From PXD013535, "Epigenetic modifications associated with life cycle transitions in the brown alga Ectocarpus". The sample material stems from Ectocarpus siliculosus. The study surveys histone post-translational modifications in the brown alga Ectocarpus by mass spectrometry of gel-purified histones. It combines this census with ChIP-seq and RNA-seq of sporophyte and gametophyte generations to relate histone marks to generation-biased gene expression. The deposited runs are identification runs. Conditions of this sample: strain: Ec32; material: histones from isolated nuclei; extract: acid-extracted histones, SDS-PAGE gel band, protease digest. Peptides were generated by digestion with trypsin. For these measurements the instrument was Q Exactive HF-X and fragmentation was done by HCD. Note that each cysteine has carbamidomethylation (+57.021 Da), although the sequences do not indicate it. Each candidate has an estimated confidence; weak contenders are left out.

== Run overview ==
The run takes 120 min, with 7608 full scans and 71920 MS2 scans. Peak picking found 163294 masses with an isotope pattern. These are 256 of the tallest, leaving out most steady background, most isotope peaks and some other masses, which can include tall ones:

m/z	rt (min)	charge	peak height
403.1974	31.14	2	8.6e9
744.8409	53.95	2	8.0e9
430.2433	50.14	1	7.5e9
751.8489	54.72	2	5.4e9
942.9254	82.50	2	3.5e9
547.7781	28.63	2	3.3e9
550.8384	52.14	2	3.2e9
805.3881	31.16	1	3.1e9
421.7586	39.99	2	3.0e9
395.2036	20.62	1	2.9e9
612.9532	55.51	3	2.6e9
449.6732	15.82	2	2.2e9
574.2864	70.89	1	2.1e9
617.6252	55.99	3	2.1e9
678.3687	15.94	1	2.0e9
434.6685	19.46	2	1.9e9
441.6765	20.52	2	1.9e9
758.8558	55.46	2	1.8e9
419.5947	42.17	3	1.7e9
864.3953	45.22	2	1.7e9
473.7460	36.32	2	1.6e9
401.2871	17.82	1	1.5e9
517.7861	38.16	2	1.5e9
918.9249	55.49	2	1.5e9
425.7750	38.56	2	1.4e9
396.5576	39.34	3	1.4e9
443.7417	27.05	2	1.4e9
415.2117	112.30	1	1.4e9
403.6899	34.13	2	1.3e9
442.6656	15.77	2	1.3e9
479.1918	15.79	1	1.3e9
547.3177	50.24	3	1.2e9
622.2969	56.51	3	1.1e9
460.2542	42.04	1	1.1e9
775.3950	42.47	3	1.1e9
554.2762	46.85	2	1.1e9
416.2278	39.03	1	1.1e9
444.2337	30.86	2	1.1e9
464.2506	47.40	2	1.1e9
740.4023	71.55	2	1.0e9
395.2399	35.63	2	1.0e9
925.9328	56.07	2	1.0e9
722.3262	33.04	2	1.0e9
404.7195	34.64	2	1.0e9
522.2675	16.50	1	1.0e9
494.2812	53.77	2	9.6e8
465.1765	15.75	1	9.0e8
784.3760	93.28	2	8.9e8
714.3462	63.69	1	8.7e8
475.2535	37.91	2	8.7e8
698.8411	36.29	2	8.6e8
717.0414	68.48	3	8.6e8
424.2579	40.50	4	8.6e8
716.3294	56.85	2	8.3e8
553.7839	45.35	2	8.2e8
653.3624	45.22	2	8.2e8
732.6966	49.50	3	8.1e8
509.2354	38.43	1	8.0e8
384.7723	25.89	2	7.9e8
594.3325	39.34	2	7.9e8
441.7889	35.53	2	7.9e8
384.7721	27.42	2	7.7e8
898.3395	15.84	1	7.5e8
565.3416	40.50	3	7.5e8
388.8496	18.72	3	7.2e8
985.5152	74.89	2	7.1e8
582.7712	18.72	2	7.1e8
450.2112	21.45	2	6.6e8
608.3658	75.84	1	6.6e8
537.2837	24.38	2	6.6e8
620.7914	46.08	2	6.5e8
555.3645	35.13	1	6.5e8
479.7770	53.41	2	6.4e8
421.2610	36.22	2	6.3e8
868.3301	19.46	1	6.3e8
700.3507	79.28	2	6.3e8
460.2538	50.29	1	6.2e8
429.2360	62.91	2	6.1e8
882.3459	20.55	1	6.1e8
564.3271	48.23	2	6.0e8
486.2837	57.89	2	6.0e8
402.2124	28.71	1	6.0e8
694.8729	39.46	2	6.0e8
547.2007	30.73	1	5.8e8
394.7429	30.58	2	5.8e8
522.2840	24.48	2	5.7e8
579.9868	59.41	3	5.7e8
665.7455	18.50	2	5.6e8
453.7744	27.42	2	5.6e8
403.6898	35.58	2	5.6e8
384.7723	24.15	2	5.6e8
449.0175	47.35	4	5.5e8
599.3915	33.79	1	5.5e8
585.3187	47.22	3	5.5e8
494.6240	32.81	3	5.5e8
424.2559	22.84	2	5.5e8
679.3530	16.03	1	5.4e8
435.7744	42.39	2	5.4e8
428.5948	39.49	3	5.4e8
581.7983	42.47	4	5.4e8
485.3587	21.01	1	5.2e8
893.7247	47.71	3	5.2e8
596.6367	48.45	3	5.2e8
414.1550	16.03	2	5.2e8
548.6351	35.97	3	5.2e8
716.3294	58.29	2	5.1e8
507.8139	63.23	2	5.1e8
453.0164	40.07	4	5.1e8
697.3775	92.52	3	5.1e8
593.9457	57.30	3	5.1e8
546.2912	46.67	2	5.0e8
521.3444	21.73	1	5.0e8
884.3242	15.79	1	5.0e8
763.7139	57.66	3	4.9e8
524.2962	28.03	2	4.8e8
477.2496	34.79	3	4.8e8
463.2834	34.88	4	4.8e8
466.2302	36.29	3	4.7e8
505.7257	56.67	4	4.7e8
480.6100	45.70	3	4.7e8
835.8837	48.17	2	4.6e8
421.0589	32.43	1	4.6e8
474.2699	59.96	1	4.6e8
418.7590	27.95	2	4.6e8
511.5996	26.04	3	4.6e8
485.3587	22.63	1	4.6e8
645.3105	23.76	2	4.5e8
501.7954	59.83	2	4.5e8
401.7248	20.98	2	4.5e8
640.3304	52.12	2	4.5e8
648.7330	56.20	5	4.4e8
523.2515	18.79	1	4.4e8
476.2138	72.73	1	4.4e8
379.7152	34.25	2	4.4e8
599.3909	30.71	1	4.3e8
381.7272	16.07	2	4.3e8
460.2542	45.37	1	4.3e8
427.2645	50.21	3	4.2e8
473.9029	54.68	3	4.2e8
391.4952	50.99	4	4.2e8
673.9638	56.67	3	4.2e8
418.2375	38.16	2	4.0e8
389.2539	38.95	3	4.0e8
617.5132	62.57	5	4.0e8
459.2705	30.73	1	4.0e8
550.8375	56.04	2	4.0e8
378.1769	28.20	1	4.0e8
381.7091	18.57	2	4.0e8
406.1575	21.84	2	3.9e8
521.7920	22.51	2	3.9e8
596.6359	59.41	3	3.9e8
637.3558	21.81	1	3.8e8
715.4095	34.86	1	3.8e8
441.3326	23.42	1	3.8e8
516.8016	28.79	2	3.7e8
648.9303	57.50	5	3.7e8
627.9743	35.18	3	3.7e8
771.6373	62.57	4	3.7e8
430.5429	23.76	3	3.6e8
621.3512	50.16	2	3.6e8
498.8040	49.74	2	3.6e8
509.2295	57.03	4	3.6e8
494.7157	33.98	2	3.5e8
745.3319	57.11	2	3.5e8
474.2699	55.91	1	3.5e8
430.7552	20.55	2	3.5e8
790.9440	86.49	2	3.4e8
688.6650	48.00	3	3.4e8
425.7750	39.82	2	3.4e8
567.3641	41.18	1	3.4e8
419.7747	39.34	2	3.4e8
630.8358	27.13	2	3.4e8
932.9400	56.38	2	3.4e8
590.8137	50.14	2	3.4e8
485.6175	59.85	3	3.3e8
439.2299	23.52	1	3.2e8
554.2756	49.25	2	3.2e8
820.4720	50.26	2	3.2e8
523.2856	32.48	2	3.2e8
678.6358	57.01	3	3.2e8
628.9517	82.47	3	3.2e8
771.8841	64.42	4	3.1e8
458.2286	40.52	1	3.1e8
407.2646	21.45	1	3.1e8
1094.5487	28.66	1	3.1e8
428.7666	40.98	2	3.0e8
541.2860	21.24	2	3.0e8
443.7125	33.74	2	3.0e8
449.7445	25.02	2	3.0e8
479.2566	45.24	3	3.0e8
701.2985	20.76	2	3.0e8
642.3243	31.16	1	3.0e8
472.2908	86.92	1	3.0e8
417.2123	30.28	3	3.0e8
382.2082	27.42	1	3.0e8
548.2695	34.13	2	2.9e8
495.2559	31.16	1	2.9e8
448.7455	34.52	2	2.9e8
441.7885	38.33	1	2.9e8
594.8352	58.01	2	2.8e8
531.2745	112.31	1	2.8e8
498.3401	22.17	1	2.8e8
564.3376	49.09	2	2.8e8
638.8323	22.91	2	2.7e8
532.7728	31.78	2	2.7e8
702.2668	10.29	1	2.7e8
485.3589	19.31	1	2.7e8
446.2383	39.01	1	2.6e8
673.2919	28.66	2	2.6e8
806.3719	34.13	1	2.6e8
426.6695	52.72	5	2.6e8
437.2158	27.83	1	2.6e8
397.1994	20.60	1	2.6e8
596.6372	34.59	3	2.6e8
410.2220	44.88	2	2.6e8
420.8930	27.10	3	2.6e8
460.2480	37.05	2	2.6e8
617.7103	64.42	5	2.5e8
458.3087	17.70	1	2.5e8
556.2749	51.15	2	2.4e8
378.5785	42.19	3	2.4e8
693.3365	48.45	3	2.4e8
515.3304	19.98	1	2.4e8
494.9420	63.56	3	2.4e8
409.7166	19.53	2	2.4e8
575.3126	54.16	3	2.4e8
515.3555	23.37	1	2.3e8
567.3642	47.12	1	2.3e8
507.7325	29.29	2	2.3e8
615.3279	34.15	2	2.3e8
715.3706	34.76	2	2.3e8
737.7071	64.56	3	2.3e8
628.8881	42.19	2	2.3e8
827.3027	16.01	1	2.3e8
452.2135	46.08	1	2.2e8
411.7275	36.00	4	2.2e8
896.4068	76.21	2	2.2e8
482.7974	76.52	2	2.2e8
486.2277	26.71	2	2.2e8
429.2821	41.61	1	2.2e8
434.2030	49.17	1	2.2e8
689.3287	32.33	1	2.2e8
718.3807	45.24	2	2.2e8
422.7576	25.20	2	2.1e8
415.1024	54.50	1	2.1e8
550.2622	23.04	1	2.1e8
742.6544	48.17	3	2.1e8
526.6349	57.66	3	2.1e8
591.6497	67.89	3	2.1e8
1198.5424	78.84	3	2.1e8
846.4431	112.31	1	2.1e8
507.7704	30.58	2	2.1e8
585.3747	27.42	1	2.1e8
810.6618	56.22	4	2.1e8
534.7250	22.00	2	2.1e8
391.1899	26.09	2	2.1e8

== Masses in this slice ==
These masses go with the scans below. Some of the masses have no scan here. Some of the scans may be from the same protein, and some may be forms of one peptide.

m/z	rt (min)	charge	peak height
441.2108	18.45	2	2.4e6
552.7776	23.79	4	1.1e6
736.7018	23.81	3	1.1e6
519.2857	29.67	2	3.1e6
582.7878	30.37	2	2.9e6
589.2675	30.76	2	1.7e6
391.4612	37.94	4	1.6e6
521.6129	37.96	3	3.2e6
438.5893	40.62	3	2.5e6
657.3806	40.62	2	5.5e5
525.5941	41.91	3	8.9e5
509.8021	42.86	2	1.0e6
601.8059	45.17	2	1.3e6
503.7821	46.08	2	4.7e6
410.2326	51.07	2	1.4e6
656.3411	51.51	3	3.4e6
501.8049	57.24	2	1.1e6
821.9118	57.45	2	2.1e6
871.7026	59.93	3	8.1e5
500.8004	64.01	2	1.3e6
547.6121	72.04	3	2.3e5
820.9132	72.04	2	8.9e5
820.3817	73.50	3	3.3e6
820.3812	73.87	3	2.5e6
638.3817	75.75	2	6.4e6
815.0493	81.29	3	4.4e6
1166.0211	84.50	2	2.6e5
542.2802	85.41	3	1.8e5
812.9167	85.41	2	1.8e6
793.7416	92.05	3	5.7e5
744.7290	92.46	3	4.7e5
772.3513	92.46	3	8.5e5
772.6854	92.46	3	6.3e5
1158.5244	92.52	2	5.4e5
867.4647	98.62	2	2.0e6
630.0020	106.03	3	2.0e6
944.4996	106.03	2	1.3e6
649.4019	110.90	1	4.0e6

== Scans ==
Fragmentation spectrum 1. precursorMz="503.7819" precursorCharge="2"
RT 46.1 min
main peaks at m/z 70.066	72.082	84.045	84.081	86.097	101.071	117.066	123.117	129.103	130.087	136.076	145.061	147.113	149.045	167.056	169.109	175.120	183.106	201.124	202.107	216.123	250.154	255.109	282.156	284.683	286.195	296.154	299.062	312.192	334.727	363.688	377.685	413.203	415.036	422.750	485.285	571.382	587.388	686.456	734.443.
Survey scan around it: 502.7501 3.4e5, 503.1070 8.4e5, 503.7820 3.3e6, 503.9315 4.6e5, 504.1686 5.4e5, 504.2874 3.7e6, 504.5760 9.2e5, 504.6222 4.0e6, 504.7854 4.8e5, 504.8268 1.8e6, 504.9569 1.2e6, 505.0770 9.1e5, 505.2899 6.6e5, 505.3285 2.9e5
Peptide call: GSQYPTLLK
Probability: 0.99
Lower-ranked matches: n/a
Peak annotations: 70.066 [imm. P], 84.045 [imm. Q-NH3], 84.081 [imm. K-NH3], 86.097 [imm. L/I], 101.071 [imm. Q], 117.066 [a2], 129.103 [y1-H2O], 130.087 [y1-NH3], 136.076 [imm. Y], 145.061 [b2], 147.113 [y1], 255.109 [b3-H2O], 286.195 [y5++], 312.192 [int(PTL)], 422.750 [y7-H2O++], 571.382 [y5], 734.443 [y6]

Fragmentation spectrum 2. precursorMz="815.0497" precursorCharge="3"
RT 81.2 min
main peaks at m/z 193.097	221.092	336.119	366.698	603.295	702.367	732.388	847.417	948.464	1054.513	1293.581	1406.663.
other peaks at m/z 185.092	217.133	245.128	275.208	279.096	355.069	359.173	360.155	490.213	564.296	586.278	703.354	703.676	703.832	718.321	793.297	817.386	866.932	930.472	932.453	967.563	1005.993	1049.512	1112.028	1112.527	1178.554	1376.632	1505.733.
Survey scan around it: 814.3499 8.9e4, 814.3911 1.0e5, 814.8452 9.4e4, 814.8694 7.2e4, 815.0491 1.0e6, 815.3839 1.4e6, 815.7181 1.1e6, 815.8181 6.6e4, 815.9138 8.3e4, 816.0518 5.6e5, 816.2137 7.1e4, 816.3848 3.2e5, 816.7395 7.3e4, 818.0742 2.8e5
Peptide call: GYDPFMNLVLDETTDPASSDKK
Probability: 0.99
Lower-ranked matches: n/a
Peak annotations: 193.097 [a2], 217.133 [int(PF-CO)], 221.092 [b2], 245.128 [int(PF)], 275.208 [y2], 279.096 [int(YD)], 336.119 [b3], 359.173 [int(MNL)], 360.155 [int(DPF)], 366.698 [y7++], 490.213 [int(PFMN)], 564.296 [y5], 603.295 [int(PFMNL)], 702.367 [int(PFMNLV)], 703.832 [y13++], 732.388 [y7], 847.417 [y8], 866.932 [y16++], 932.453 [y17++], 948.464 [y9], 1005.993 [y18++], 1049.512 [y10], 1054.513 [y19++], 1112.028 [y20++], 1112.527 [y20++ iso1], 1178.554 [y11], 1293.581 [y12], 1406.663 [y13], 1505.733 [y14]

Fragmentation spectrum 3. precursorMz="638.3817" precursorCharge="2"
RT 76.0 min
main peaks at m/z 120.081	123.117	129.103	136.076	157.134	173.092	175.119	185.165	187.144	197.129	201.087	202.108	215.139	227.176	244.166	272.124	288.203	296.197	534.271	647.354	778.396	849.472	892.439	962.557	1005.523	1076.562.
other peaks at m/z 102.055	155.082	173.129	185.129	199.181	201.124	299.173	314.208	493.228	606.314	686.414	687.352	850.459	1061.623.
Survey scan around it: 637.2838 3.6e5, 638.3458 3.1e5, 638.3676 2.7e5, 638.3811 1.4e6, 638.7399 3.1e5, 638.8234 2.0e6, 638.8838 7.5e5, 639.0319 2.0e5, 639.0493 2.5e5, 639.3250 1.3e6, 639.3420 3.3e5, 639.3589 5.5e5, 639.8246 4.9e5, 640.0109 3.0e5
Peptide call: LTVIYSELLPK
Probability: 0.99
Lower-ranked matches: n/a
Peak annotations: 102.055 [imm. E], 129.103 [y1-H2O], 136.076 [imm. Y], 187.144 [a2], 197.129 [b2-H2O], 215.139 [b2], 244.166 [y2], 296.197 [b3-H2O], 314.208 [b3], 493.228 [int(IYSE)], 686.414 [y6], 849.472 [y7], 962.557 [y8], 1061.623 [y9]
Apparently also in the isolation window: AEAINMLMDLR (2+), giving 175.119 [y1], 201.087 [b2], 272.124 [b3], 288.203 [y2], 534.271 [y4], 647.354 [y5], 778.396 [y6], 892.439 [y7], 1005.523 [y8], 1076.562 [y9]

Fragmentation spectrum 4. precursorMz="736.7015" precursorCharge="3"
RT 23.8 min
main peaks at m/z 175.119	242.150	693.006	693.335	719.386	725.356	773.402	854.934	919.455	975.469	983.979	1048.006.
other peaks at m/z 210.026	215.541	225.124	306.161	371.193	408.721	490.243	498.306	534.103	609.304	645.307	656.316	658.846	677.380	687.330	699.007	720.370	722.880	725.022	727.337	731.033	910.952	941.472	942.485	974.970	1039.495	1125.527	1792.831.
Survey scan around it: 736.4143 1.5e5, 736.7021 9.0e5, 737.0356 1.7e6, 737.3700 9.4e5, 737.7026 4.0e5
Peptide call: IQEEYTQKEKDREIQDR
Probability: 0.99
Lower-ranked matches: n/a
Peak annotations: 175.119 [y1], 225.124 [b2-NH3], 242.150 [b2], 371.193 [b3], 408.721 [y6++], 656.316 [y15+++], 658.846 [y10++], 699.007 [y16+++], 722.880 [y11++], 731.033 [parent-NH3+++], 773.402 [y12++], 854.934 [y13++], 919.455 [y14++], 974.970 [y15-H2O++], 975.469 [y15-NH3++], 983.979 [y15++], 1039.495 [y16-NH3++], 1048.006 [y16++]

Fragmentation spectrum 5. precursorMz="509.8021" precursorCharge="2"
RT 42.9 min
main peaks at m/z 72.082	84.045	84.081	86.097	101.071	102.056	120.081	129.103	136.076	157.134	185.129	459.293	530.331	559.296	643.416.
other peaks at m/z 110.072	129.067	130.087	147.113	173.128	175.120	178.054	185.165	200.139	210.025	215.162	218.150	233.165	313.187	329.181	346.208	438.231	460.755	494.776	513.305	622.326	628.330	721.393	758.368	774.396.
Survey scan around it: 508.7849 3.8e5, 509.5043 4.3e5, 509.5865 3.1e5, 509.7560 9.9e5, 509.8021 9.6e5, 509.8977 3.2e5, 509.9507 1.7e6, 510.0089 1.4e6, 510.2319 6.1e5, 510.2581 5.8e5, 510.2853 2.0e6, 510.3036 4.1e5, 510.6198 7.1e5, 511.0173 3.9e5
Peptide call: ALIVQSM[+15.9949]IK
Probability: 0.99
Lower-ranked matches: n/a
Peak annotations: 72.082 [imm. V], 84.045 [imm. Q-NH3], 84.081 [imm. K-NH3], 86.097 [imm. L/I], 101.071 [imm. Q], 129.103 [y1-H2O], 130.087 [y1-NH3], 147.113 [y1], 157.134 [a2], 185.129 [b2], 622.326 [y5], 721.393 [y6]
Apparently also in the isolation window: AKEALDEQLALQAK (3+), giving 200.139 [b2], 218.150 [y2], 329.181 [b3], 346.208 [y3], 459.293 [y4], 513.305 [b5], 530.331 [y5], 628.330 [b6], 643.416 [y6]

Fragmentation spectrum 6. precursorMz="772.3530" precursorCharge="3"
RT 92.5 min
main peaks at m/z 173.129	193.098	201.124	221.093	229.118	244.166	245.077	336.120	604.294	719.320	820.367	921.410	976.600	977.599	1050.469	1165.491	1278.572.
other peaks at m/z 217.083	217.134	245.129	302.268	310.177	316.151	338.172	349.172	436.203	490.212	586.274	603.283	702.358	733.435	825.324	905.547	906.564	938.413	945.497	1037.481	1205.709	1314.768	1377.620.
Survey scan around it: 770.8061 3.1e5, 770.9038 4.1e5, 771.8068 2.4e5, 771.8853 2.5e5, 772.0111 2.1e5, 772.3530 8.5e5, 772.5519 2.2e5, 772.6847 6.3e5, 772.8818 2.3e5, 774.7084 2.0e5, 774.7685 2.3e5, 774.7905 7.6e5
Relative to scan 2, the neutral mass is about 128.09 Da lighter. The peaks in common include scan 2's b2 and b3. Moved by the same mass: that scan's y5 to 436.203 (y4 here), y7 to 604.294 (y6 here), y8 to 719.320 (y7 here), y9 to 820.367 (y8 here), y10 to 921.410 (y9 here).
Peptide call: GYDPFMNLVLDETTDPASSDK
Probability: 0.99
Lower-ranked matches: n/a
Peak annotations: 193.098 [a2], 201.124 [int(LD-CO)], 217.083 [int(TD)], 217.134 [int(PF-CO)], 221.093 [b2], 229.118 [int(LD)], 245.077 [int(DE)], 245.129 [int(PF)], 336.120 [b3], 349.172 [y3], 436.203 [y4], 490.212 [y5-NH3], 586.274 [y6-H2O], 604.294 [y6], 719.320 [y7], 820.367 [y8], 825.324 [b7], 921.410 [y9], 938.413 [b8], 1037.481 [b9], 1050.469 [y10], 1165.491 [y11], 1278.572 [y12], 1377.620 [y13]

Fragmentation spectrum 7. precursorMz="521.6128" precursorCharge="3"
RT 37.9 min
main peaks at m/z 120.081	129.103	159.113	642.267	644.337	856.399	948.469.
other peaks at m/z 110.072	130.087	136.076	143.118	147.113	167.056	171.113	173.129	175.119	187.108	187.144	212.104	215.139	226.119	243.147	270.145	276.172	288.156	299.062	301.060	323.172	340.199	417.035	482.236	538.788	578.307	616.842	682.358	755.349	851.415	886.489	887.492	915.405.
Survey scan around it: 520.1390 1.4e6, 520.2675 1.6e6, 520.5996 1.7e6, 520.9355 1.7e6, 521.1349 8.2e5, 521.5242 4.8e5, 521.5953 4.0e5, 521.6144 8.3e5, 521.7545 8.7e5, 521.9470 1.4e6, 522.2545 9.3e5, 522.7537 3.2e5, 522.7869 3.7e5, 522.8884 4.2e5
Peptide call: FKPNKPSWGQAFR
Probability: 0.99
Lower-ranked matches: n/a
Peak annotations: 120.081 [imm. F], 175.119 [y1], 276.172 [b2], 340.199 [int(KPN)], 538.788 [y9++], 578.307 [y5], 644.337 [y11++], 851.415 [y7], 948.469 [y8]
Apparently also in the isolation window: SVTICGYSR (2+), giving 187.108 [b2], 288.156 [b3], 482.236 [y4], 642.267 [y5], 755.349 [y6], 856.399 [y7]

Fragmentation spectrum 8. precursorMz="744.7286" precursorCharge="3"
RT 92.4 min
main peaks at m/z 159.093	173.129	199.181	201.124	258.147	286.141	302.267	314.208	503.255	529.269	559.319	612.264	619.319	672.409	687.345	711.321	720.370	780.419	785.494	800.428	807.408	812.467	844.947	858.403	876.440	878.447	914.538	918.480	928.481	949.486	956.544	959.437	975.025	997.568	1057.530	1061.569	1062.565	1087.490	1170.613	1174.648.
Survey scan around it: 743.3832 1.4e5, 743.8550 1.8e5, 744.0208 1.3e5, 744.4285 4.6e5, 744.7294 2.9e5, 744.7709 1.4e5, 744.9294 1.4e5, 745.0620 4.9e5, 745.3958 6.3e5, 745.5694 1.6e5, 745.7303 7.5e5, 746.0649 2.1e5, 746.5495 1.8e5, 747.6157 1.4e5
Peptide call: TSRDNLLQELLAASTEEITK
Probability: 0.99
Lower-ranked matches: n/a
Peak annotations: 529.269 [b9++], 687.345 [b6], 720.370 [y6], 800.428 [b7], 807.408 [y7], 878.447 [y8], 928.481 [b8], 949.486 [y9], 1057.530 [b9], 1062.565 [y10], 1170.613 [b10]

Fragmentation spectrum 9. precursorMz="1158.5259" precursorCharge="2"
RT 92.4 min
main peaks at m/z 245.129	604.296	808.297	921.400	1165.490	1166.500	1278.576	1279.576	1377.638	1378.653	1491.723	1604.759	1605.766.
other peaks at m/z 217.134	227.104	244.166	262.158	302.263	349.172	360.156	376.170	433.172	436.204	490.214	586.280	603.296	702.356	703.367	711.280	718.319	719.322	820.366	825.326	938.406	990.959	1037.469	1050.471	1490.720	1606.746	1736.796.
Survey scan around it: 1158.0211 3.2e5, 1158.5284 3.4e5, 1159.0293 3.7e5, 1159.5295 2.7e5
Peptide call: GYDPFMNLVLDETTDPASSDK isolated at M+1
Probability: 0.99
Lower-ranked matches: n/a
Peak annotations: 217.134 [int(PF-CO)], 245.129 [int(PF)], 349.172 [y3], 360.156 [int(DPF)], 376.170 [int(PFM)], 433.172 [b4], 436.204 [y4], 490.214 [y5-NH3], 586.280 [y6-H2O], 603.296 [int(PFMNL)], 604.296 [y6], 711.280 [b6], 719.322 [y7], 808.297 [b7-NH3], 820.366 [y8], 825.326 [b7], 938.406 [b8], 1037.469 [b9], 1050.471 [y10], 1165.490 [y11], 1166.500 [y11 iso1], 1278.576 [y12], 1279.576 [y12 iso1], 1377.638 [y13], 1378.653 [y13 iso1], 1490.720 [y14], 1491.723 [y14 iso1], 1604.759 [y15], 1605.766 [y15 iso1]

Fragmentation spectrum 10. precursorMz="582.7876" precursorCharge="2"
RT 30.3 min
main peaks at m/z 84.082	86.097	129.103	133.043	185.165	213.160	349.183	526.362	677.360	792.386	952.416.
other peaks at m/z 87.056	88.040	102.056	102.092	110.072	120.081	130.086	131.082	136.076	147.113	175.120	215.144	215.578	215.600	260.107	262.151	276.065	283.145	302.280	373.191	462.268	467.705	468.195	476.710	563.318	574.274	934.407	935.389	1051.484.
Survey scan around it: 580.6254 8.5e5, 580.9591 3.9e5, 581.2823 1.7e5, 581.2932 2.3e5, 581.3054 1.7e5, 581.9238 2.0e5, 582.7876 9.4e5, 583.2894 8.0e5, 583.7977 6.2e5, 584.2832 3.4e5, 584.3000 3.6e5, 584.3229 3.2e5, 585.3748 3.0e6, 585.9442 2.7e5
Peptide call: IVCDNTLSSR
Probability: 0.99
Lower-ranked matches: n/a
Peak annotations: 86.097 [imm. L/I], 87.056 [imm. N], 88.040 [imm. D], 133.043 [imm. C(cam)], 175.120 [y1], 185.165 [a2], 213.160 [b2], 260.107 [int(VC)], 262.151 [y2], 276.065 [int(CD)], 349.183 [y3], 373.191 [b3], 462.268 [y4], 467.705 [y8-H2O++], 468.195 [y8-NH3++], 476.710 [y8++], 563.318 [y5], 574.274 [parent-NH3++], 677.360 [y6], 792.386 [y7], 934.407 [y8-H2O], 935.389 [y8-NH3], 952.416 [y8], 1051.484 [y9]

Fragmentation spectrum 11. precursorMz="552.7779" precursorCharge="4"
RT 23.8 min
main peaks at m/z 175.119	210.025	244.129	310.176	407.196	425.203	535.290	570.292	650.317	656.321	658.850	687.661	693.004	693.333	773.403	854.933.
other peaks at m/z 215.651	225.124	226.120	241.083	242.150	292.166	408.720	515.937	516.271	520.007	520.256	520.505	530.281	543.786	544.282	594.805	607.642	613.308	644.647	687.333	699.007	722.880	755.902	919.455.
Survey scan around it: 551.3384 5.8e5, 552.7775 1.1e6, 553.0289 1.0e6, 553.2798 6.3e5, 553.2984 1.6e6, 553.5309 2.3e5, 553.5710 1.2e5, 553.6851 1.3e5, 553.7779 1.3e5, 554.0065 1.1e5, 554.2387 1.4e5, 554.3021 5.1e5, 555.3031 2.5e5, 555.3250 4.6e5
Same neutral mass as scan 4, in a different charge state and at about the same time. Recurring here: that scan's y6++, y10++, y11++, y12++, y13++, y14++, y15+++ and y16+++.
Peptide call: IQEEYTQKEKDREIQDR
Probability: 0.99
Lower-ranked matches: n/a
Peak annotations: 175.119 [y1], 225.124 [b2-NH3], 242.150 [b2], 408.720 [y6++], 515.937 [y12+++], 516.271 [y12+++ iso1], 530.281 [y8++], 570.292 [y13+++], 594.805 [y9++], 613.308 [y14+++], 656.321 [y15+++], 658.850 [y10++], 699.007 [y16+++], 722.880 [y11++], 773.403 [y12++], 854.933 [y13++], 919.455 [y14++]

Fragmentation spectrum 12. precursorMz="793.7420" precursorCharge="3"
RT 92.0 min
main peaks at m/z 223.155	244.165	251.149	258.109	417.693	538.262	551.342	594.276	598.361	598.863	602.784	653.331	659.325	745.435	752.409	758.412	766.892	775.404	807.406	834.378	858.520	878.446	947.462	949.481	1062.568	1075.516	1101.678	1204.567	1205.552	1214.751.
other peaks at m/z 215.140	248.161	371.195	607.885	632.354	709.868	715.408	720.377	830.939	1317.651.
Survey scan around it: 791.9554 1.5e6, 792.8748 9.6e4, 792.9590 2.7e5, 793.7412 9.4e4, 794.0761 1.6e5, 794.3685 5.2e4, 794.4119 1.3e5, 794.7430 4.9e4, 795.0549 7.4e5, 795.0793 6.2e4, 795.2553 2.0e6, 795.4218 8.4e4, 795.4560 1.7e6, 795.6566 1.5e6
Against scan 8, the neutral mass is about 147.04 Da heavier. The peaks in common include scan 8's y6, y7, y8, y9 and y10. Moved by the same mass, divided by the ion's charge: scan 8's b6 to 834.378 (b7 here), b7 to 947.462 (b8 here), b8 to 1075.516 (b9 here), b9 to 1204.567 (b10 here), b9++ to 602.784 (b10++ here).
Peptide call: M[+15.9949]TSRDNLLQELLAASTEEITK
Probability: 0.99
Lower-ranked matches: n/a
Peak annotations: 215.140 [int(IT)], 248.161 [y2], 258.109 [int(QE)], 371.195 [int(LQE)], 417.693 [b7++], 538.262 [b9++], 594.276 [b10-NH3++], 602.784 [b10++], 659.325 [b11++], 720.377 [y6], 807.406 [y7], 834.378 [b7], 878.446 [y8], 947.462 [b8], 949.481 [y9], 1062.568 [y10], 1075.516 [b9], 1204.567 [b10], 1317.651 [b11]

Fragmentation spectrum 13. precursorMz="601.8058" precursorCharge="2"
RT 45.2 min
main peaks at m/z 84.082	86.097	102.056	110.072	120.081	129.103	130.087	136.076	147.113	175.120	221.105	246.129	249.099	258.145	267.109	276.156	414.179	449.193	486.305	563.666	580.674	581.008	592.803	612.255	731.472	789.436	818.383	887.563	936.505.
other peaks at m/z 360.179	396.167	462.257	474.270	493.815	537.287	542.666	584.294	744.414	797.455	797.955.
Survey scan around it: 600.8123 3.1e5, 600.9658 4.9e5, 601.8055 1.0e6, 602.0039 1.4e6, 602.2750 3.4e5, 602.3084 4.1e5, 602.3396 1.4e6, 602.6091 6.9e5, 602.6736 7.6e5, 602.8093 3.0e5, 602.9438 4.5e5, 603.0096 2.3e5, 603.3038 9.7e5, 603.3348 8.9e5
Peptide call: EHFLDVSVEK
Probability: 0.99
Lower-ranked matches: n/a
Peak annotations: 84.082 [imm. K-NH3], 86.097 [imm. L/I], 102.056 [a1], 110.072 [imm. H], 120.081 [imm. F], 129.103 [y1-H2O], 130.087 [y1-NH3], 147.113 [y1], 249.099 [b2-H2O], 258.145 [y2-H2O], 267.109 [b2], 276.156 [y2], 396.167 [b3-H2O], 414.179 [b3], 462.257 [y4], 537.287 [y9++], 592.803 [parent-H2O++], 789.436 [y7], 936.505 [y8]

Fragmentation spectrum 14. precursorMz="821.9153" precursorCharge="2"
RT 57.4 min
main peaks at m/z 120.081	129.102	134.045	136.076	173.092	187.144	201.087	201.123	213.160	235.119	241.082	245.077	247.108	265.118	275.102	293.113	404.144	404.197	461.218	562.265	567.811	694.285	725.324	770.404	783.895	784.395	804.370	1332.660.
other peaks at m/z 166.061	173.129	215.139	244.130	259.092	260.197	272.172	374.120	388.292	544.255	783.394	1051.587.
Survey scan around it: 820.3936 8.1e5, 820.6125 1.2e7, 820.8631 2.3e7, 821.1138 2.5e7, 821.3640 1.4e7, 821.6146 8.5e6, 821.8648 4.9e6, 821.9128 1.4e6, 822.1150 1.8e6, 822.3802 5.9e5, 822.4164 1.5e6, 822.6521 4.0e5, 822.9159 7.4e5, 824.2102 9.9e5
Peptide call: AEAGVDKVPAITVEED
Probability: 0.55
Lower-ranked matches: n/a
Peak annotations: 134.045 [y1], 173.092 [a2], 201.087 [b2], 244.130 [a3], 245.077 [y2-H2O], 374.120 [y3-H2O], 567.811 [b12-H2O++], 770.404 [b8], 1051.587 [b11]

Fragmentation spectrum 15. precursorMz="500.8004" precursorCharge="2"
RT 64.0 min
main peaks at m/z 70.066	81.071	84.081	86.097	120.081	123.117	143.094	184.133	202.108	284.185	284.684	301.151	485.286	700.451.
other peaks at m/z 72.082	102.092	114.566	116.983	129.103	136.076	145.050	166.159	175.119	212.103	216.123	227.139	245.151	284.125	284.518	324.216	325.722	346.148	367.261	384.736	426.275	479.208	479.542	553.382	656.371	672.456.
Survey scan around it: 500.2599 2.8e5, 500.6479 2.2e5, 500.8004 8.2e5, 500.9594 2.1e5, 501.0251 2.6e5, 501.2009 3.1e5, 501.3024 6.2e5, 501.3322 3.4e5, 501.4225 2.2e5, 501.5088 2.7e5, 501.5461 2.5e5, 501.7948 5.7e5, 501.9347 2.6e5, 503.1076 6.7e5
Peptide call: IRGLLFPNA
Probability: 0.40
Lower-ranked matches: n/a
Peak annotations: 70.066 [imm. P], 86.097 [imm. L/I], 120.081 [imm. F], 284.125 [y3-NH3], 301.151 [y3], 553.382 [b5], 672.456 [a6], 700.451 [b6]

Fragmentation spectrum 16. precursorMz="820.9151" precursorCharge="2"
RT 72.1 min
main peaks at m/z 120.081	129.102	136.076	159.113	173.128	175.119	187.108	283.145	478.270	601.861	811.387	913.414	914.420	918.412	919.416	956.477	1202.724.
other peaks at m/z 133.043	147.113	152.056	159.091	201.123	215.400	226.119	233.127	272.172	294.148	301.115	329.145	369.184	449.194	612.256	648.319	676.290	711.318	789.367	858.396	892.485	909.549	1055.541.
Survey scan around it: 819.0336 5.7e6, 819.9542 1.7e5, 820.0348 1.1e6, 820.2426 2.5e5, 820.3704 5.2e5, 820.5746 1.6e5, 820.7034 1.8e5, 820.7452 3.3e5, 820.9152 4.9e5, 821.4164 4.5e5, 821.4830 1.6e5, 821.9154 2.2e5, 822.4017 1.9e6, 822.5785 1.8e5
Peptide call: SVVNDAVSEYVALM[+15.9949]K
Probability: 0.90
Lower-ranked matches: n/a
Peak annotations: 129.102 [y1-H2O], 136.076 [imm. Y], 147.113 [y1], 159.113 [a2], 187.108 [b2], 294.148 [y2], 301.115 [int(NDA)], 329.145 [int(VND)], 478.270 [y4], 956.477 [y8], 1055.541 [y9]

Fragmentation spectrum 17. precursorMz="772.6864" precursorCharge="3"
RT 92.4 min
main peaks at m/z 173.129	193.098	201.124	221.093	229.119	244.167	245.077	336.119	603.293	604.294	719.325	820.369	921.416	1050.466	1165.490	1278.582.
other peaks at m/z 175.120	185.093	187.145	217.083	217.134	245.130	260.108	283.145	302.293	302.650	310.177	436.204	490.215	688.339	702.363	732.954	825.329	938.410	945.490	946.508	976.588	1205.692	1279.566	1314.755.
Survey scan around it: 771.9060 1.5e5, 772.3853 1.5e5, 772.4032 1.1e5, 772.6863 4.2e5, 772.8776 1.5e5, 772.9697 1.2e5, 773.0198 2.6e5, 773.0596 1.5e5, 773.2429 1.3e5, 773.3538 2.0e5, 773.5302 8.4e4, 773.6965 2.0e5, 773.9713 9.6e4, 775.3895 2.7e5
Peptide call: GYDPFMNLVLDETTDPASSDK isolated at M+1
Probability: 0.99
Lower-ranked matches: n/a
Peak annotations: 193.098 [a2], 201.124 [int(LD-CO)], 217.083 [int(TD)], 217.134 [int(PF-CO)], 221.093 [b2], 229.119 [int(LD)], 245.077 [int(DE)], 245.130 [int(PF)], 302.650 [y6++], 336.119 [b3], 436.204 [y4], 490.215 [y5-NH3], 603.293 [int(PFMNL)], 604.294 [y6], 702.363 [int(PFMNLV)], 719.325 [y7], 820.369 [y8], 825.329 [b7], 921.416 [y9], 938.410 [b8], 1050.466 [y10], 1165.490 [y11], 1278.582 [y12]

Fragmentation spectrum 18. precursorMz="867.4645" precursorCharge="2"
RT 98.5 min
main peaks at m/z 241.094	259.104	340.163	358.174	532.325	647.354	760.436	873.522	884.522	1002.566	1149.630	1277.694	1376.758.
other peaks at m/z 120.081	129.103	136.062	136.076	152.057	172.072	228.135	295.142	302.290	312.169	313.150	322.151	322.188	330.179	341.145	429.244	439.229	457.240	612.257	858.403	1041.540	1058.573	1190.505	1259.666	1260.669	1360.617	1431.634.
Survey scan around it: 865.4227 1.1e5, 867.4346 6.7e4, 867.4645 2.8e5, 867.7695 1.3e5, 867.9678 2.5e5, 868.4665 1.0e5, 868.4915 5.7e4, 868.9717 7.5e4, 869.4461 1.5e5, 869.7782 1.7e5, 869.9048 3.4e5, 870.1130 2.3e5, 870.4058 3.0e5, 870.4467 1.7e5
Peptide call: GNSVVQFEILDPLRF
Probability: 0.99
Lower-ranked matches: n/a
Peak annotations: 120.081 [imm. F], 172.072 [b2], 228.135 [int(VQ)], 241.094 [b3-H2O], 259.104 [b3], 322.188 [y2], 330.179 [a4], 340.163 [b4-H2O], 341.145 [b4-NH3], 358.174 [b4], 429.244 [a5], 439.229 [b5-H2O], 457.240 [b5], 532.325 [y4], 647.354 [y5], 760.436 [y6], 873.522 [y7], 1002.566 [y8], 1149.630 [y9], 1259.666 [y10-H2O], 1260.669 [y10-NH3], 1277.694 [y10], 1376.758 [y11]

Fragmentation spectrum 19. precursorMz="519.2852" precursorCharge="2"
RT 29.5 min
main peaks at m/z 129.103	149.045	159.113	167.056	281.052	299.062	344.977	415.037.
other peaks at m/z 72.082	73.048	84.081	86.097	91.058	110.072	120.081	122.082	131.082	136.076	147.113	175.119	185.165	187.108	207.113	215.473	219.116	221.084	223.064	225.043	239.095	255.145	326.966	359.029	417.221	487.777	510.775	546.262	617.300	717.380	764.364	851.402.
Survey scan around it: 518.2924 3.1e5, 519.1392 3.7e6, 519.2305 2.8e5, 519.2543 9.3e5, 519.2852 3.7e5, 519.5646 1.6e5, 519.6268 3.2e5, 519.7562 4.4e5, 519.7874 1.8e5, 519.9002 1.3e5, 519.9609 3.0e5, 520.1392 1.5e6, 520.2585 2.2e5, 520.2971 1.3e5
Peptide call: RPNPPGFPR
Probability: 0.60
Lower-ranked matches: n/a
Peak annotations: 120.081 [imm. F], 175.119 [y1], 255.145 [y2-NH3], 510.775 [parent-NH3++]
Apparently also in the isolation window: SVSFAEGGQR (2+), giving 187.108 [b2], 417.221 [y4], 546.262 [y5], 617.300 [y6], 764.364 [y7], 851.402 [y8]

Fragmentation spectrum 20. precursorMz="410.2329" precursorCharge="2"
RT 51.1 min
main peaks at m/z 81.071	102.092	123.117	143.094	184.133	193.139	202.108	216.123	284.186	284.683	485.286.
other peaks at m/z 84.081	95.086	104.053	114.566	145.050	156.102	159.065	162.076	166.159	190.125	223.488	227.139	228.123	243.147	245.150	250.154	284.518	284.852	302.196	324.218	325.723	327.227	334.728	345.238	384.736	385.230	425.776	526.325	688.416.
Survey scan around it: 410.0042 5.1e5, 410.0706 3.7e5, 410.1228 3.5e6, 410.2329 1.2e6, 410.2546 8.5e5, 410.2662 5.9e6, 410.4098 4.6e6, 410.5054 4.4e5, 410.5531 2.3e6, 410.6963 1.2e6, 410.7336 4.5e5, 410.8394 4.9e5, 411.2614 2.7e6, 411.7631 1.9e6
Peptide call: MGMVIIR
Probability: 0.60
Lower-ranked matches: n/a
Peak annotations: 104.053 [imm. M], 688.416 [y6]

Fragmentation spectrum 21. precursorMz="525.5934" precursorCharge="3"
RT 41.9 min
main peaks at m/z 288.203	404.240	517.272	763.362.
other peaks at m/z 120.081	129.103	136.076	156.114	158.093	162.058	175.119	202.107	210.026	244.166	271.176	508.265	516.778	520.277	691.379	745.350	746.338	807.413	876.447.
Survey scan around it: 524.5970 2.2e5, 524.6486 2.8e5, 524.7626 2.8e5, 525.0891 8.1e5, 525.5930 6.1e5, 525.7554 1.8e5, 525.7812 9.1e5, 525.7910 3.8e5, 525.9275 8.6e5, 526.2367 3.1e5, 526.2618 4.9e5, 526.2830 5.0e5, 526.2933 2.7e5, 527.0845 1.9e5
Peptide call: QM[+15.9949]ANFILQEAHEK
Probability: 0.60
Lower-ranked matches: n/a
Peak annotations: 120.081 [imm. F], 129.103 [y1-H2O]

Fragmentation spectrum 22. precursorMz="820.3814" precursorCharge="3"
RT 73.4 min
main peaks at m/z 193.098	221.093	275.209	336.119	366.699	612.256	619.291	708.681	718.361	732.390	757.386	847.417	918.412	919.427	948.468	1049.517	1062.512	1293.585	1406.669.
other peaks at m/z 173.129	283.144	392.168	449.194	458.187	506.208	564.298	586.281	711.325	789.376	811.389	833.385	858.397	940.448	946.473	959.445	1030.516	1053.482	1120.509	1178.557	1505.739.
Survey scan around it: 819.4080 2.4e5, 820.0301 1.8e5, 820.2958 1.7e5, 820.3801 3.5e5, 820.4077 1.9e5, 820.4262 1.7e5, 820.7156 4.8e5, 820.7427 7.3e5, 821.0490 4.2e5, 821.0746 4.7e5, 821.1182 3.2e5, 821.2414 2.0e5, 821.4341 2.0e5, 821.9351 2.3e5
Against scan 2, this peptide measures about 16.00 Da heavier. Shared peaks include scan 2's y7++, y8, y9, y10, y11, y12, y13 and y14. Shifted by that mass, divided by the ion's charge: scan 2's y17++ to 940.448, y19++ to 1062.512.
Peptide call: GYDPFM[+15.9949]NLVLDETTDPASSDKK
Probability: 0.99
Lower-ranked matches: n/a
Peak annotations: 193.098 [a2], 221.093 [b2], 275.209 [y2], 336.119 [b3], 366.699 [y7++], 392.168 [int(PFM[+15.9949])], 458.187 [int(PASSD)], 506.208 [int(PFM[+15.9949]N)], 564.298 [y5], 586.281 [int(PASSDK)], 619.291 [int(PFM[+15.9949]NL)], 708.681 [y19+++], 718.361 [int(PFM[+15.9949]NLV)], 732.390 [y7], 847.417 [y8], 940.448 [y17++], 948.468 [y9], 1030.516 [y19-CH4SO++], 1049.517 [y10], 1053.482 [b9], 1062.512 [y19++], 1178.557 [y11], 1293.585 [y12], 1406.669 [y13], 1505.739 [y14]

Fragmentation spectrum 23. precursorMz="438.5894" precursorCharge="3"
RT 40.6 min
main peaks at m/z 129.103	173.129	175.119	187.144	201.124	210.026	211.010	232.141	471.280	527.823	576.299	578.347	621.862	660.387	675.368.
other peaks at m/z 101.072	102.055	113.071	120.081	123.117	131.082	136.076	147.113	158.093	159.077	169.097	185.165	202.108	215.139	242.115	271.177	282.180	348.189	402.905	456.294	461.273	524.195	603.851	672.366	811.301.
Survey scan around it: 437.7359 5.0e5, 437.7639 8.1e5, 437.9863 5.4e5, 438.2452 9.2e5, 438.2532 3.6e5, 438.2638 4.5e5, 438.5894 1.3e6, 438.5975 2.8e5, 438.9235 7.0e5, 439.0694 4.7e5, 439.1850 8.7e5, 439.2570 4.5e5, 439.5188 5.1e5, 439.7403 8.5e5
Peptide call: ASTLLRPTLEGR
Probability: 0.99
Lower-ranked matches: n/a
Peak annotations: 102.055 [imm. E], 131.082 [a2], 158.093 [y1-NH3], 159.077 [b2], 175.119 [y1], 232.141 [y2], 242.115 [b3-H2O], 471.280 [y8++], 527.823 [y9++], 578.347 [y10++], 621.862 [y11++], 672.366 [y6]

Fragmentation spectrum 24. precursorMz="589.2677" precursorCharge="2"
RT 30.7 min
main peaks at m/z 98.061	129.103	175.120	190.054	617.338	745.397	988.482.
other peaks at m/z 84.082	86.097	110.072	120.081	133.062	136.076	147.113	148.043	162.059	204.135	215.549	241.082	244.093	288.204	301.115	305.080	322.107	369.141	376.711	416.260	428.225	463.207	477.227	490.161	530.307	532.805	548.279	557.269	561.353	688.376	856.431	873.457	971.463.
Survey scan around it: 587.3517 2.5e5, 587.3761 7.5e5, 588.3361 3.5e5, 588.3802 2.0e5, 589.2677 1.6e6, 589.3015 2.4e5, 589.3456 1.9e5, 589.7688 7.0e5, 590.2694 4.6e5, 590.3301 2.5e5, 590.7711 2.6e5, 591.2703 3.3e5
Peptide call: [+42.0106]-M[+15.9949]DQGASNQIR
Probability: 0.99
Lower-ranked matches: n/a
Peak annotations: 86.097 [imm. L/I], 162.059 [a1], 175.120 [y1], 190.054 [b1], 241.082 [b2-CH4SO], 244.093 [int(DQ)], 288.204 [y2], 301.115 [int(DQG)], 305.080 [b2], 369.141 [b3-CH4SO], 416.260 [y3], 428.225 [y8-H2O++], 490.161 [b4], 530.307 [y4], 557.269 [parent-CH4SO++], 617.338 [y5], 688.376 [y6], 745.397 [y7], 856.431 [y8-NH3], 873.457 [y8], 971.463 [y9-NH3], 988.482 [y9]

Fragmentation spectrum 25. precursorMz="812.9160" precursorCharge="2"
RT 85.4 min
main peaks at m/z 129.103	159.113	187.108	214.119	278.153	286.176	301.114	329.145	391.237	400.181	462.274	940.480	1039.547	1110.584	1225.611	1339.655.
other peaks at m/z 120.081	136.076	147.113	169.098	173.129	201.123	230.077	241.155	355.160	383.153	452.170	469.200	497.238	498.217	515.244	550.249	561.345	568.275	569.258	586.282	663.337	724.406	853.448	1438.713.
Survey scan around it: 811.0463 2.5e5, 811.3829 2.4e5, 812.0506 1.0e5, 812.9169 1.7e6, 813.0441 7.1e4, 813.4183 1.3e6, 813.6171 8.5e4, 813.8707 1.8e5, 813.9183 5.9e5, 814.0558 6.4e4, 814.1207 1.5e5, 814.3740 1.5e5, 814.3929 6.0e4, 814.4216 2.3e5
Relative to scan 16, the neutral mass is about 16.00 Da lighter. Shared peaks include scan 16's b2 and y1. Moved by the same mass: scan 16's y2 to 278.153, y4 to 462.274, y8 to 940.480, y9 to 1039.547.
Peptide call: SVVNDAVSEYVALMK
Probability: 0.99
Lower-ranked matches: n/a
Peak annotations: 129.103 [y1-H2O], 136.076 [imm. Y], 147.113 [y1], 159.113 [a2], 169.098 [b2-H2O], 187.108 [b2], 214.119 [int(VN)], 230.077 [int(ND)], 278.153 [y2], 286.176 [b3], 301.114 [int(NDA)], 329.145 [int(VND)], 391.237 [y3], 400.181 [int(VNDA)], 462.274 [y4], 497.238 [b5-H2O], 498.217 [b5-NH3], 515.244 [b5], 561.345 [y5], 568.275 [b6-H2O], 569.258 [b6-NH3], 586.282 [b6], 724.406 [y6], 853.448 [y7], 940.480 [y8], 1039.547 [y9], 1110.584 [y10], 1225.611 [y11], 1339.655 [y12], 1438.713 [y13]

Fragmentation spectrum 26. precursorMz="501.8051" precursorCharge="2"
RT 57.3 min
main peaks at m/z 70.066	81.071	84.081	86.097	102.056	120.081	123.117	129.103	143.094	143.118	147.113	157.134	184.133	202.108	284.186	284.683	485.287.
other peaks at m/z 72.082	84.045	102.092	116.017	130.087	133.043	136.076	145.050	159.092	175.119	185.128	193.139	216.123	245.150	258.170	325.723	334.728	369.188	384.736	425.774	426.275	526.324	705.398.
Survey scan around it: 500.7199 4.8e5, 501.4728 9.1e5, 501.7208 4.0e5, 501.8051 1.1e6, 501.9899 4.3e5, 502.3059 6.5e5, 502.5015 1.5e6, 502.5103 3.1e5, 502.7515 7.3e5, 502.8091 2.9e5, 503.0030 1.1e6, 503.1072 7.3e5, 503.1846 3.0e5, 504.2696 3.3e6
Compared with scan 5, the neutral mass is about 15.99 Da lighter. The peaks in common include that scan's b2 and y1. Moved by the same mass: scan 5's y6 to 705.398.
Peptide call: ALIVQSMIK
Probability: 0.90
Lower-ranked matches: n/a
Peak annotations: 72.082 [imm. V], 84.045 [imm. Q-NH3], 84.081 [imm. K-NH3], 86.097 [imm. L/I], 129.103 [y1-H2O], 130.087 [y1-NH3], 147.113 [y1], 157.134 [a2], 185.128 [b2], 705.398 [y6]

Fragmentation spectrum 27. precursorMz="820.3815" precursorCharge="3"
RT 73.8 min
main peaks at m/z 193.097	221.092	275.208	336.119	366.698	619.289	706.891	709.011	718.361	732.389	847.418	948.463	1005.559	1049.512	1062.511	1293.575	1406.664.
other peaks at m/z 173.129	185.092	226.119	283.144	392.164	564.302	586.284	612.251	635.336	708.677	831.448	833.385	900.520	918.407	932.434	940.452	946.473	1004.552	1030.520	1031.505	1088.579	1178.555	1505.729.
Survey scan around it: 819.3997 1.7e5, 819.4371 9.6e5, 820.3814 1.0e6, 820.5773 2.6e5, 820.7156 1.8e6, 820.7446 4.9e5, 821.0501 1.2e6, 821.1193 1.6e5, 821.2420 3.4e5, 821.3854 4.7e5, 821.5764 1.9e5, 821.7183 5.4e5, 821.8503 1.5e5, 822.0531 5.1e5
The same precursor as scan 22 and at about the same time. The peaks in common include scan 22's y10, y11, y12, y13, y14, y17++, y19++ and y19+++.
Peptide call: GYDPFM[+15.9949]NLVLDETTDPASSDKK
Probability: 0.99
Lower-ranked matches: n/a
Peak annotations: 193.097 [a2], 221.092 [b2], 275.208 [y2], 336.119 [b3], 366.698 [y7++], 392.164 [int(PFM[+15.9949])], 564.302 [y5], 586.284 [int(PASSDK)], 619.289 [int(PFM[+15.9949]NL)], 635.336 [y6], 708.677 [y19+++], 709.011 [y19+++ iso1], 718.361 [int(PFM[+15.9949]NLV)], 732.389 [y7], 847.418 [y8], 940.452 [y17++], 948.463 [y9], 1030.520 [y19-CH4SO++], 1031.505 [y10-H2O], 1049.512 [y10], 1062.511 [y19++], 1178.555 [y11], 1293.575 [y12], 1406.664 [y13], 1505.729 [y14]

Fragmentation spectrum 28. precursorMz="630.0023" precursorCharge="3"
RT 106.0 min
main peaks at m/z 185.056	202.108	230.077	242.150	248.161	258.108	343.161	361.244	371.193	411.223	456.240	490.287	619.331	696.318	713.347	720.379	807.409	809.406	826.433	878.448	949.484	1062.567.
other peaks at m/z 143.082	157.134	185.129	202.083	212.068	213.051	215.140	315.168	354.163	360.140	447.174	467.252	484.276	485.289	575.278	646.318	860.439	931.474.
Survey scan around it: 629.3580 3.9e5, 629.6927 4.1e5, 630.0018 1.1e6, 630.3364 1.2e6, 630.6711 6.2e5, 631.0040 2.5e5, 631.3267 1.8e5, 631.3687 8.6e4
Relative to scan 8, this peptide measures about 344.18 Da lighter. Shared peaks include that scan's y6, y7, y8, y9 and y10. Moved by the same mass: that scan's b6 to 343.161 (b3 here), b9 to 713.347 (b6 here), b10 to 826.433 (b7 here).
Peptide call: DNLLQELLAASTEEITK
Probability: 0.99
Lower-ranked matches: n/a
Peak annotations: 143.082 [int(AA)], 157.134 [int(LA-CO)], 185.129 [int(LA)], 202.083 [a2], 212.068 [b2-H2O], 213.051 [b2-NH3], 215.140 [int(IT)], 230.077 [b2], 242.150 [int(LQ)], 248.161 [y2], 258.108 [int(QE)], 315.168 [a3], 343.161 [b3], 360.140 [int(TEE)], 361.244 [y3], 371.193 [int(LQE)], 447.174 [int(STEE)], 484.276 [int(LLQE)], 490.287 [y4], 619.331 [y5], 696.318 [b6-NH3], 713.347 [b6], 720.379 [y6], 807.409 [y7], 809.406 [b7-NH3], 826.433 [b7], 860.439 [y8-H2O], 878.448 [y8], 931.474 [y9-H2O], 949.484 [y9], 1062.567 [y10]

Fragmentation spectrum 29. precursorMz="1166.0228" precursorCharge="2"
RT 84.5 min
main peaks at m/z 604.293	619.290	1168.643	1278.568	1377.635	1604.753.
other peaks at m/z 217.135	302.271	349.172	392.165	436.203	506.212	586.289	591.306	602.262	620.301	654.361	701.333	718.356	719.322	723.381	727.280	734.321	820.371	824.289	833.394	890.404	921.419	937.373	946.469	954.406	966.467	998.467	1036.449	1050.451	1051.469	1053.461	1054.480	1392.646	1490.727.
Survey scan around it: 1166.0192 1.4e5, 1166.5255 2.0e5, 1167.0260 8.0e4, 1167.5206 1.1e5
Compared with scan 6, this peptide measures about 15.99 Da heavier. Shared peaks include scan 6's y4, y6, y7, y8, y9, y10, y12 and y13. Shifted by that mass: scan 6's b8 to 954.406, b9 to 1053.461.
Peptide call: GYDPFM[+15.9949]NLVLDETTDPASSDK
Probability: 0.99
Lower-ranked matches: n/a
Peak annotations: 349.172 [y3], 392.165 [int(PFM[+15.9949])], 436.203 [y4], 586.289 [y6-H2O], 604.293 [y6], 619.290 [int(PFM[+15.9949]NL)], 718.356 [int(PFM[+15.9949]NLV)], 719.322 [y7], 727.280 [b6], 820.371 [y8], 824.289 [b7-NH3], 890.404 [b8-CH4SO], 921.419 [y9], 937.373 [b8-NH3], 954.406 [b8], 966.467 [y18-CH4SO++], 998.467 [y18++], 1036.449 [b9-NH3], 1050.451 [y10], 1053.461 [b9], 1278.568 [y12], 1377.635 [y13], 1490.727 [y14], 1604.753 [y15]

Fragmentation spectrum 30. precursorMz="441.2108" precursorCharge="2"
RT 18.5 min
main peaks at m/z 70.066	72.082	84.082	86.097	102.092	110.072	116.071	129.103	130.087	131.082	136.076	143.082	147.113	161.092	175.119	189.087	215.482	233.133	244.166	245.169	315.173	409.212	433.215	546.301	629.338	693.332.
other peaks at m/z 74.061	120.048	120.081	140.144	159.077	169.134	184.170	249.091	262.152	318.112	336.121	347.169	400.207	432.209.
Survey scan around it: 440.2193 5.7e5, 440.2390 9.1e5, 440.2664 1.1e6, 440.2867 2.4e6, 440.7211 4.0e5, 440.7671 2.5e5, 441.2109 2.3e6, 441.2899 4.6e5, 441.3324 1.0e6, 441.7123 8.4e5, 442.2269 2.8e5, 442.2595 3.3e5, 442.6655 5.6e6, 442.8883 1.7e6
Peptide call: STM[+15.9949]IGNSR
Probability: 0.99
Lower-ranked matches: n/a
Peak annotations: 74.061 [imm. T], 86.097 [imm. L/I], 161.092 [a2], 175.119 [y1], 189.087 [b2], 262.152 [y2], 315.173 [y6-CH4SO++], 318.112 [b3-H2O], 336.121 [b3], 347.169 [y6++], 409.212 [parent-CH4SO++], 432.209 [parent-H2O++], 433.215 [y4], 546.301 [y5], 629.338 [y6-CH4SO], 693.332 [y6]

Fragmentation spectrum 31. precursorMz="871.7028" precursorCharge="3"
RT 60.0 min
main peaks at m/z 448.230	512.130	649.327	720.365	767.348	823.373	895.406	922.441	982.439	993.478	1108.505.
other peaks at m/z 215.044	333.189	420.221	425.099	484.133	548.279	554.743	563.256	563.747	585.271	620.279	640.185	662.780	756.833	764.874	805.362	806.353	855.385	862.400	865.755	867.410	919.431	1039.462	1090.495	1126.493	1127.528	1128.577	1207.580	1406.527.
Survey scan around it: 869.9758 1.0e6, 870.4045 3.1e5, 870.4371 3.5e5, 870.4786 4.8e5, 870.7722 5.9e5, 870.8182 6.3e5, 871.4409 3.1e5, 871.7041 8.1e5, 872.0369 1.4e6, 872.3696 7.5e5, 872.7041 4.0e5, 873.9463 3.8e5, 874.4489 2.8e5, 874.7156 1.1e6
Peptide call: unidentified

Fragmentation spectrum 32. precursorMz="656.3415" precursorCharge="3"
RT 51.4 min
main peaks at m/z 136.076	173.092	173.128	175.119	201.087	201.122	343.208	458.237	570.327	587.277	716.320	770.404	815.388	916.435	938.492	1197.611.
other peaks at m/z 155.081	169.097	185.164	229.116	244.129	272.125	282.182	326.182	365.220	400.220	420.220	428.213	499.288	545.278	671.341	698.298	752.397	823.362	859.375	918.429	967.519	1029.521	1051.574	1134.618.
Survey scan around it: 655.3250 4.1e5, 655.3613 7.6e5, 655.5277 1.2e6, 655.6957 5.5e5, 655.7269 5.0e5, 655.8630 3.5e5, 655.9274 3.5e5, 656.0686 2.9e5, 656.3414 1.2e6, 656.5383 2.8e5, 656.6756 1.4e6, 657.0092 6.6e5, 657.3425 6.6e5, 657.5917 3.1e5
Peptide call: AEAGVDKVPAITVEEDPAR
Probability: 0.99
Lower-ranked matches: n/a
Peak annotations: 169.097 [int(PA)], 173.092 [a2], 173.128 [int(TV-CO)], 175.119 [y1], 201.087 [b2], 201.122 [int(TV)], 229.116 [int(VE)], 244.129 [a3], 272.125 [b3], 282.182 [int(PAI)], 326.182 [y3-NH3], 343.208 [y3], 400.220 [a5], 428.213 [b5], 458.237 [y4], 587.277 [y5], 671.341 [b7], 716.320 [y6], 752.397 [b8-H2O], 770.404 [b8], 815.388 [y7], 916.435 [y8], 938.492 [b10], 1029.521 [y9], 1051.574 [b11], 1134.618 [b12-H2O], 1197.611 [y11]

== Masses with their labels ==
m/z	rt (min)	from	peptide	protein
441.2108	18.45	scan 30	STM[+15.9949]IGNSR	Uncharacterized protein (D8LR53)
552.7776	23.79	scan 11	IQEEYTQKEKDREIQDR	Uncharacterized protein (D8LR53)
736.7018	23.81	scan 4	IQEEYTQKEKDREIQDR	Uncharacterized protein (D8LR53)
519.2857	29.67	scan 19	RPNPPGFPR (uncertain)	signal, if the peptide is right
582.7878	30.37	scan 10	IVCDNTLSSR	Uncharacterized protein (D8LR53)
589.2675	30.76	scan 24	[+42.0106]-M[+15.9949]DQGASNQIR	Uncharacterized protein (D8LR53)
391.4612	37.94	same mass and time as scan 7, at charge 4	FKPNKPSWGQAFR	signal
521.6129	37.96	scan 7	FKPNKPSWGQAFR	signal
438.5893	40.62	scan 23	ASTLLRPTLEGR	signal
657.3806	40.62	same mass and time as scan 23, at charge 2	ASTLLRPTLEGR	signal
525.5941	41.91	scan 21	QM[+15.9949]ANFILQEAHEK (uncertain)	Uncharacterized protein (D8LR53), if the peptide is right
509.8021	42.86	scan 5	ALIVQSM[+15.9949]IK	Uncharacterized protein (D8LR53)
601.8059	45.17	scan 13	EHFLDVSVEK	signal
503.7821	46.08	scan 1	GSQYPTLLK	Uncharacterized protein (D8LR53)
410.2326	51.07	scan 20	MGMVIIR (uncertain)	SmG, if the peptide is right
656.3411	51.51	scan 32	AEAGVDKVPAITVEEDPAR	Uncharacterized protein (D8LR53)
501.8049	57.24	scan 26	ALIVQSMIK	Uncharacterized protein (D8LR53)
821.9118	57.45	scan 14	AEAGVDKVPAITVEED (uncertain)	Uncharacterized protein (D8LR53), if the peptide is right
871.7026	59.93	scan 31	no label	-
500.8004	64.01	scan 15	IRGLLFPNA (only a guess)	Uncharacterized protein (D8LR53), if the peptide is right
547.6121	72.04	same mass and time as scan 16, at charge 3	SVVNDAVSEYVALM[+15.9949]K	Uncharacterized protein (D8LR53)
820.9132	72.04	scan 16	SVVNDAVSEYVALM[+15.9949]K	Uncharacterized protein (D8LR53)
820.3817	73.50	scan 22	GYDPFM[+15.9949]NLVLDETTDPASSDKK	SmG
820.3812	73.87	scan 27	GYDPFM[+15.9949]NLVLDETTDPASSDKK	SmG
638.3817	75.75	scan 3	LTVIYSELLPK	Uncharacterized protein (D8LR53)
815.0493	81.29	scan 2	GYDPFMNLVLDETTDPASSDKK	SmG
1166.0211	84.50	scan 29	GYDPFM[+15.9949]NLVLDETTDPASSDK	SmG
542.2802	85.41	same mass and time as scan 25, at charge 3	SVVNDAVSEYVALMK	Uncharacterized protein (D8LR53)
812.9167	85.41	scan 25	SVVNDAVSEYVALMK	Uncharacterized protein (D8LR53)
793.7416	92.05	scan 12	M[+15.9949]TSRDNLLQELLAASTEEITK	Uncharacterized protein (D8LR53)
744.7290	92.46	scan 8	TSRDNLLQELLAASTEEITK	Uncharacterized protein (D8LR53)
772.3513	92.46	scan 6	GYDPFMNLVLDETTDPASSDK	SmG
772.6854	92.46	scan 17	GYDPFMNLVLDETTDPASSDK isolated at M+1	SmG
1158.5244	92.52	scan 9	GYDPFMNLVLDETTDPASSDK isolated at M+1	SmG
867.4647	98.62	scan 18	GNSVVQFEILDPLRF	SmG
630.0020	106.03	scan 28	DNLLQELLAASTEEITK	Uncharacterized protein (D8LR53)
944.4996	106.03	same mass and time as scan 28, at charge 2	DNLLQELLAASTEEITK	Uncharacterized protein (D8LR53)
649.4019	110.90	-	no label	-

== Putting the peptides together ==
- Scans 1, 3, 4, 5, 8, 10, 11, 12, 16, 24, 25, 26, 28, 30 and 32: 12 peptides of Uncharacterized protein (Esi_0062_0090, D8LR53). These scans cover residues 1-10, 50-66, 70-77, 81-101, 105-122, 142-175 and 194-214 of its 223 residues. Scans 14, 15 and 21 may belong here too.
- Scans 2, 6, 9, 17, 18, 22, 27 and 29: 3 peptides of Small nuclear ribonucleoprotein G (SmG, D8LRR0). These scans cover residues 32-53 and 61-75 of its 75 residues. Scan 20 may belong here too.
- Scans 7, 13 and 23: 3 peptides of Signal peptide peptidase (signal, D8LBW2). These scans cover residues 138-172 of its 915 residues. Scan 19 may belong here too.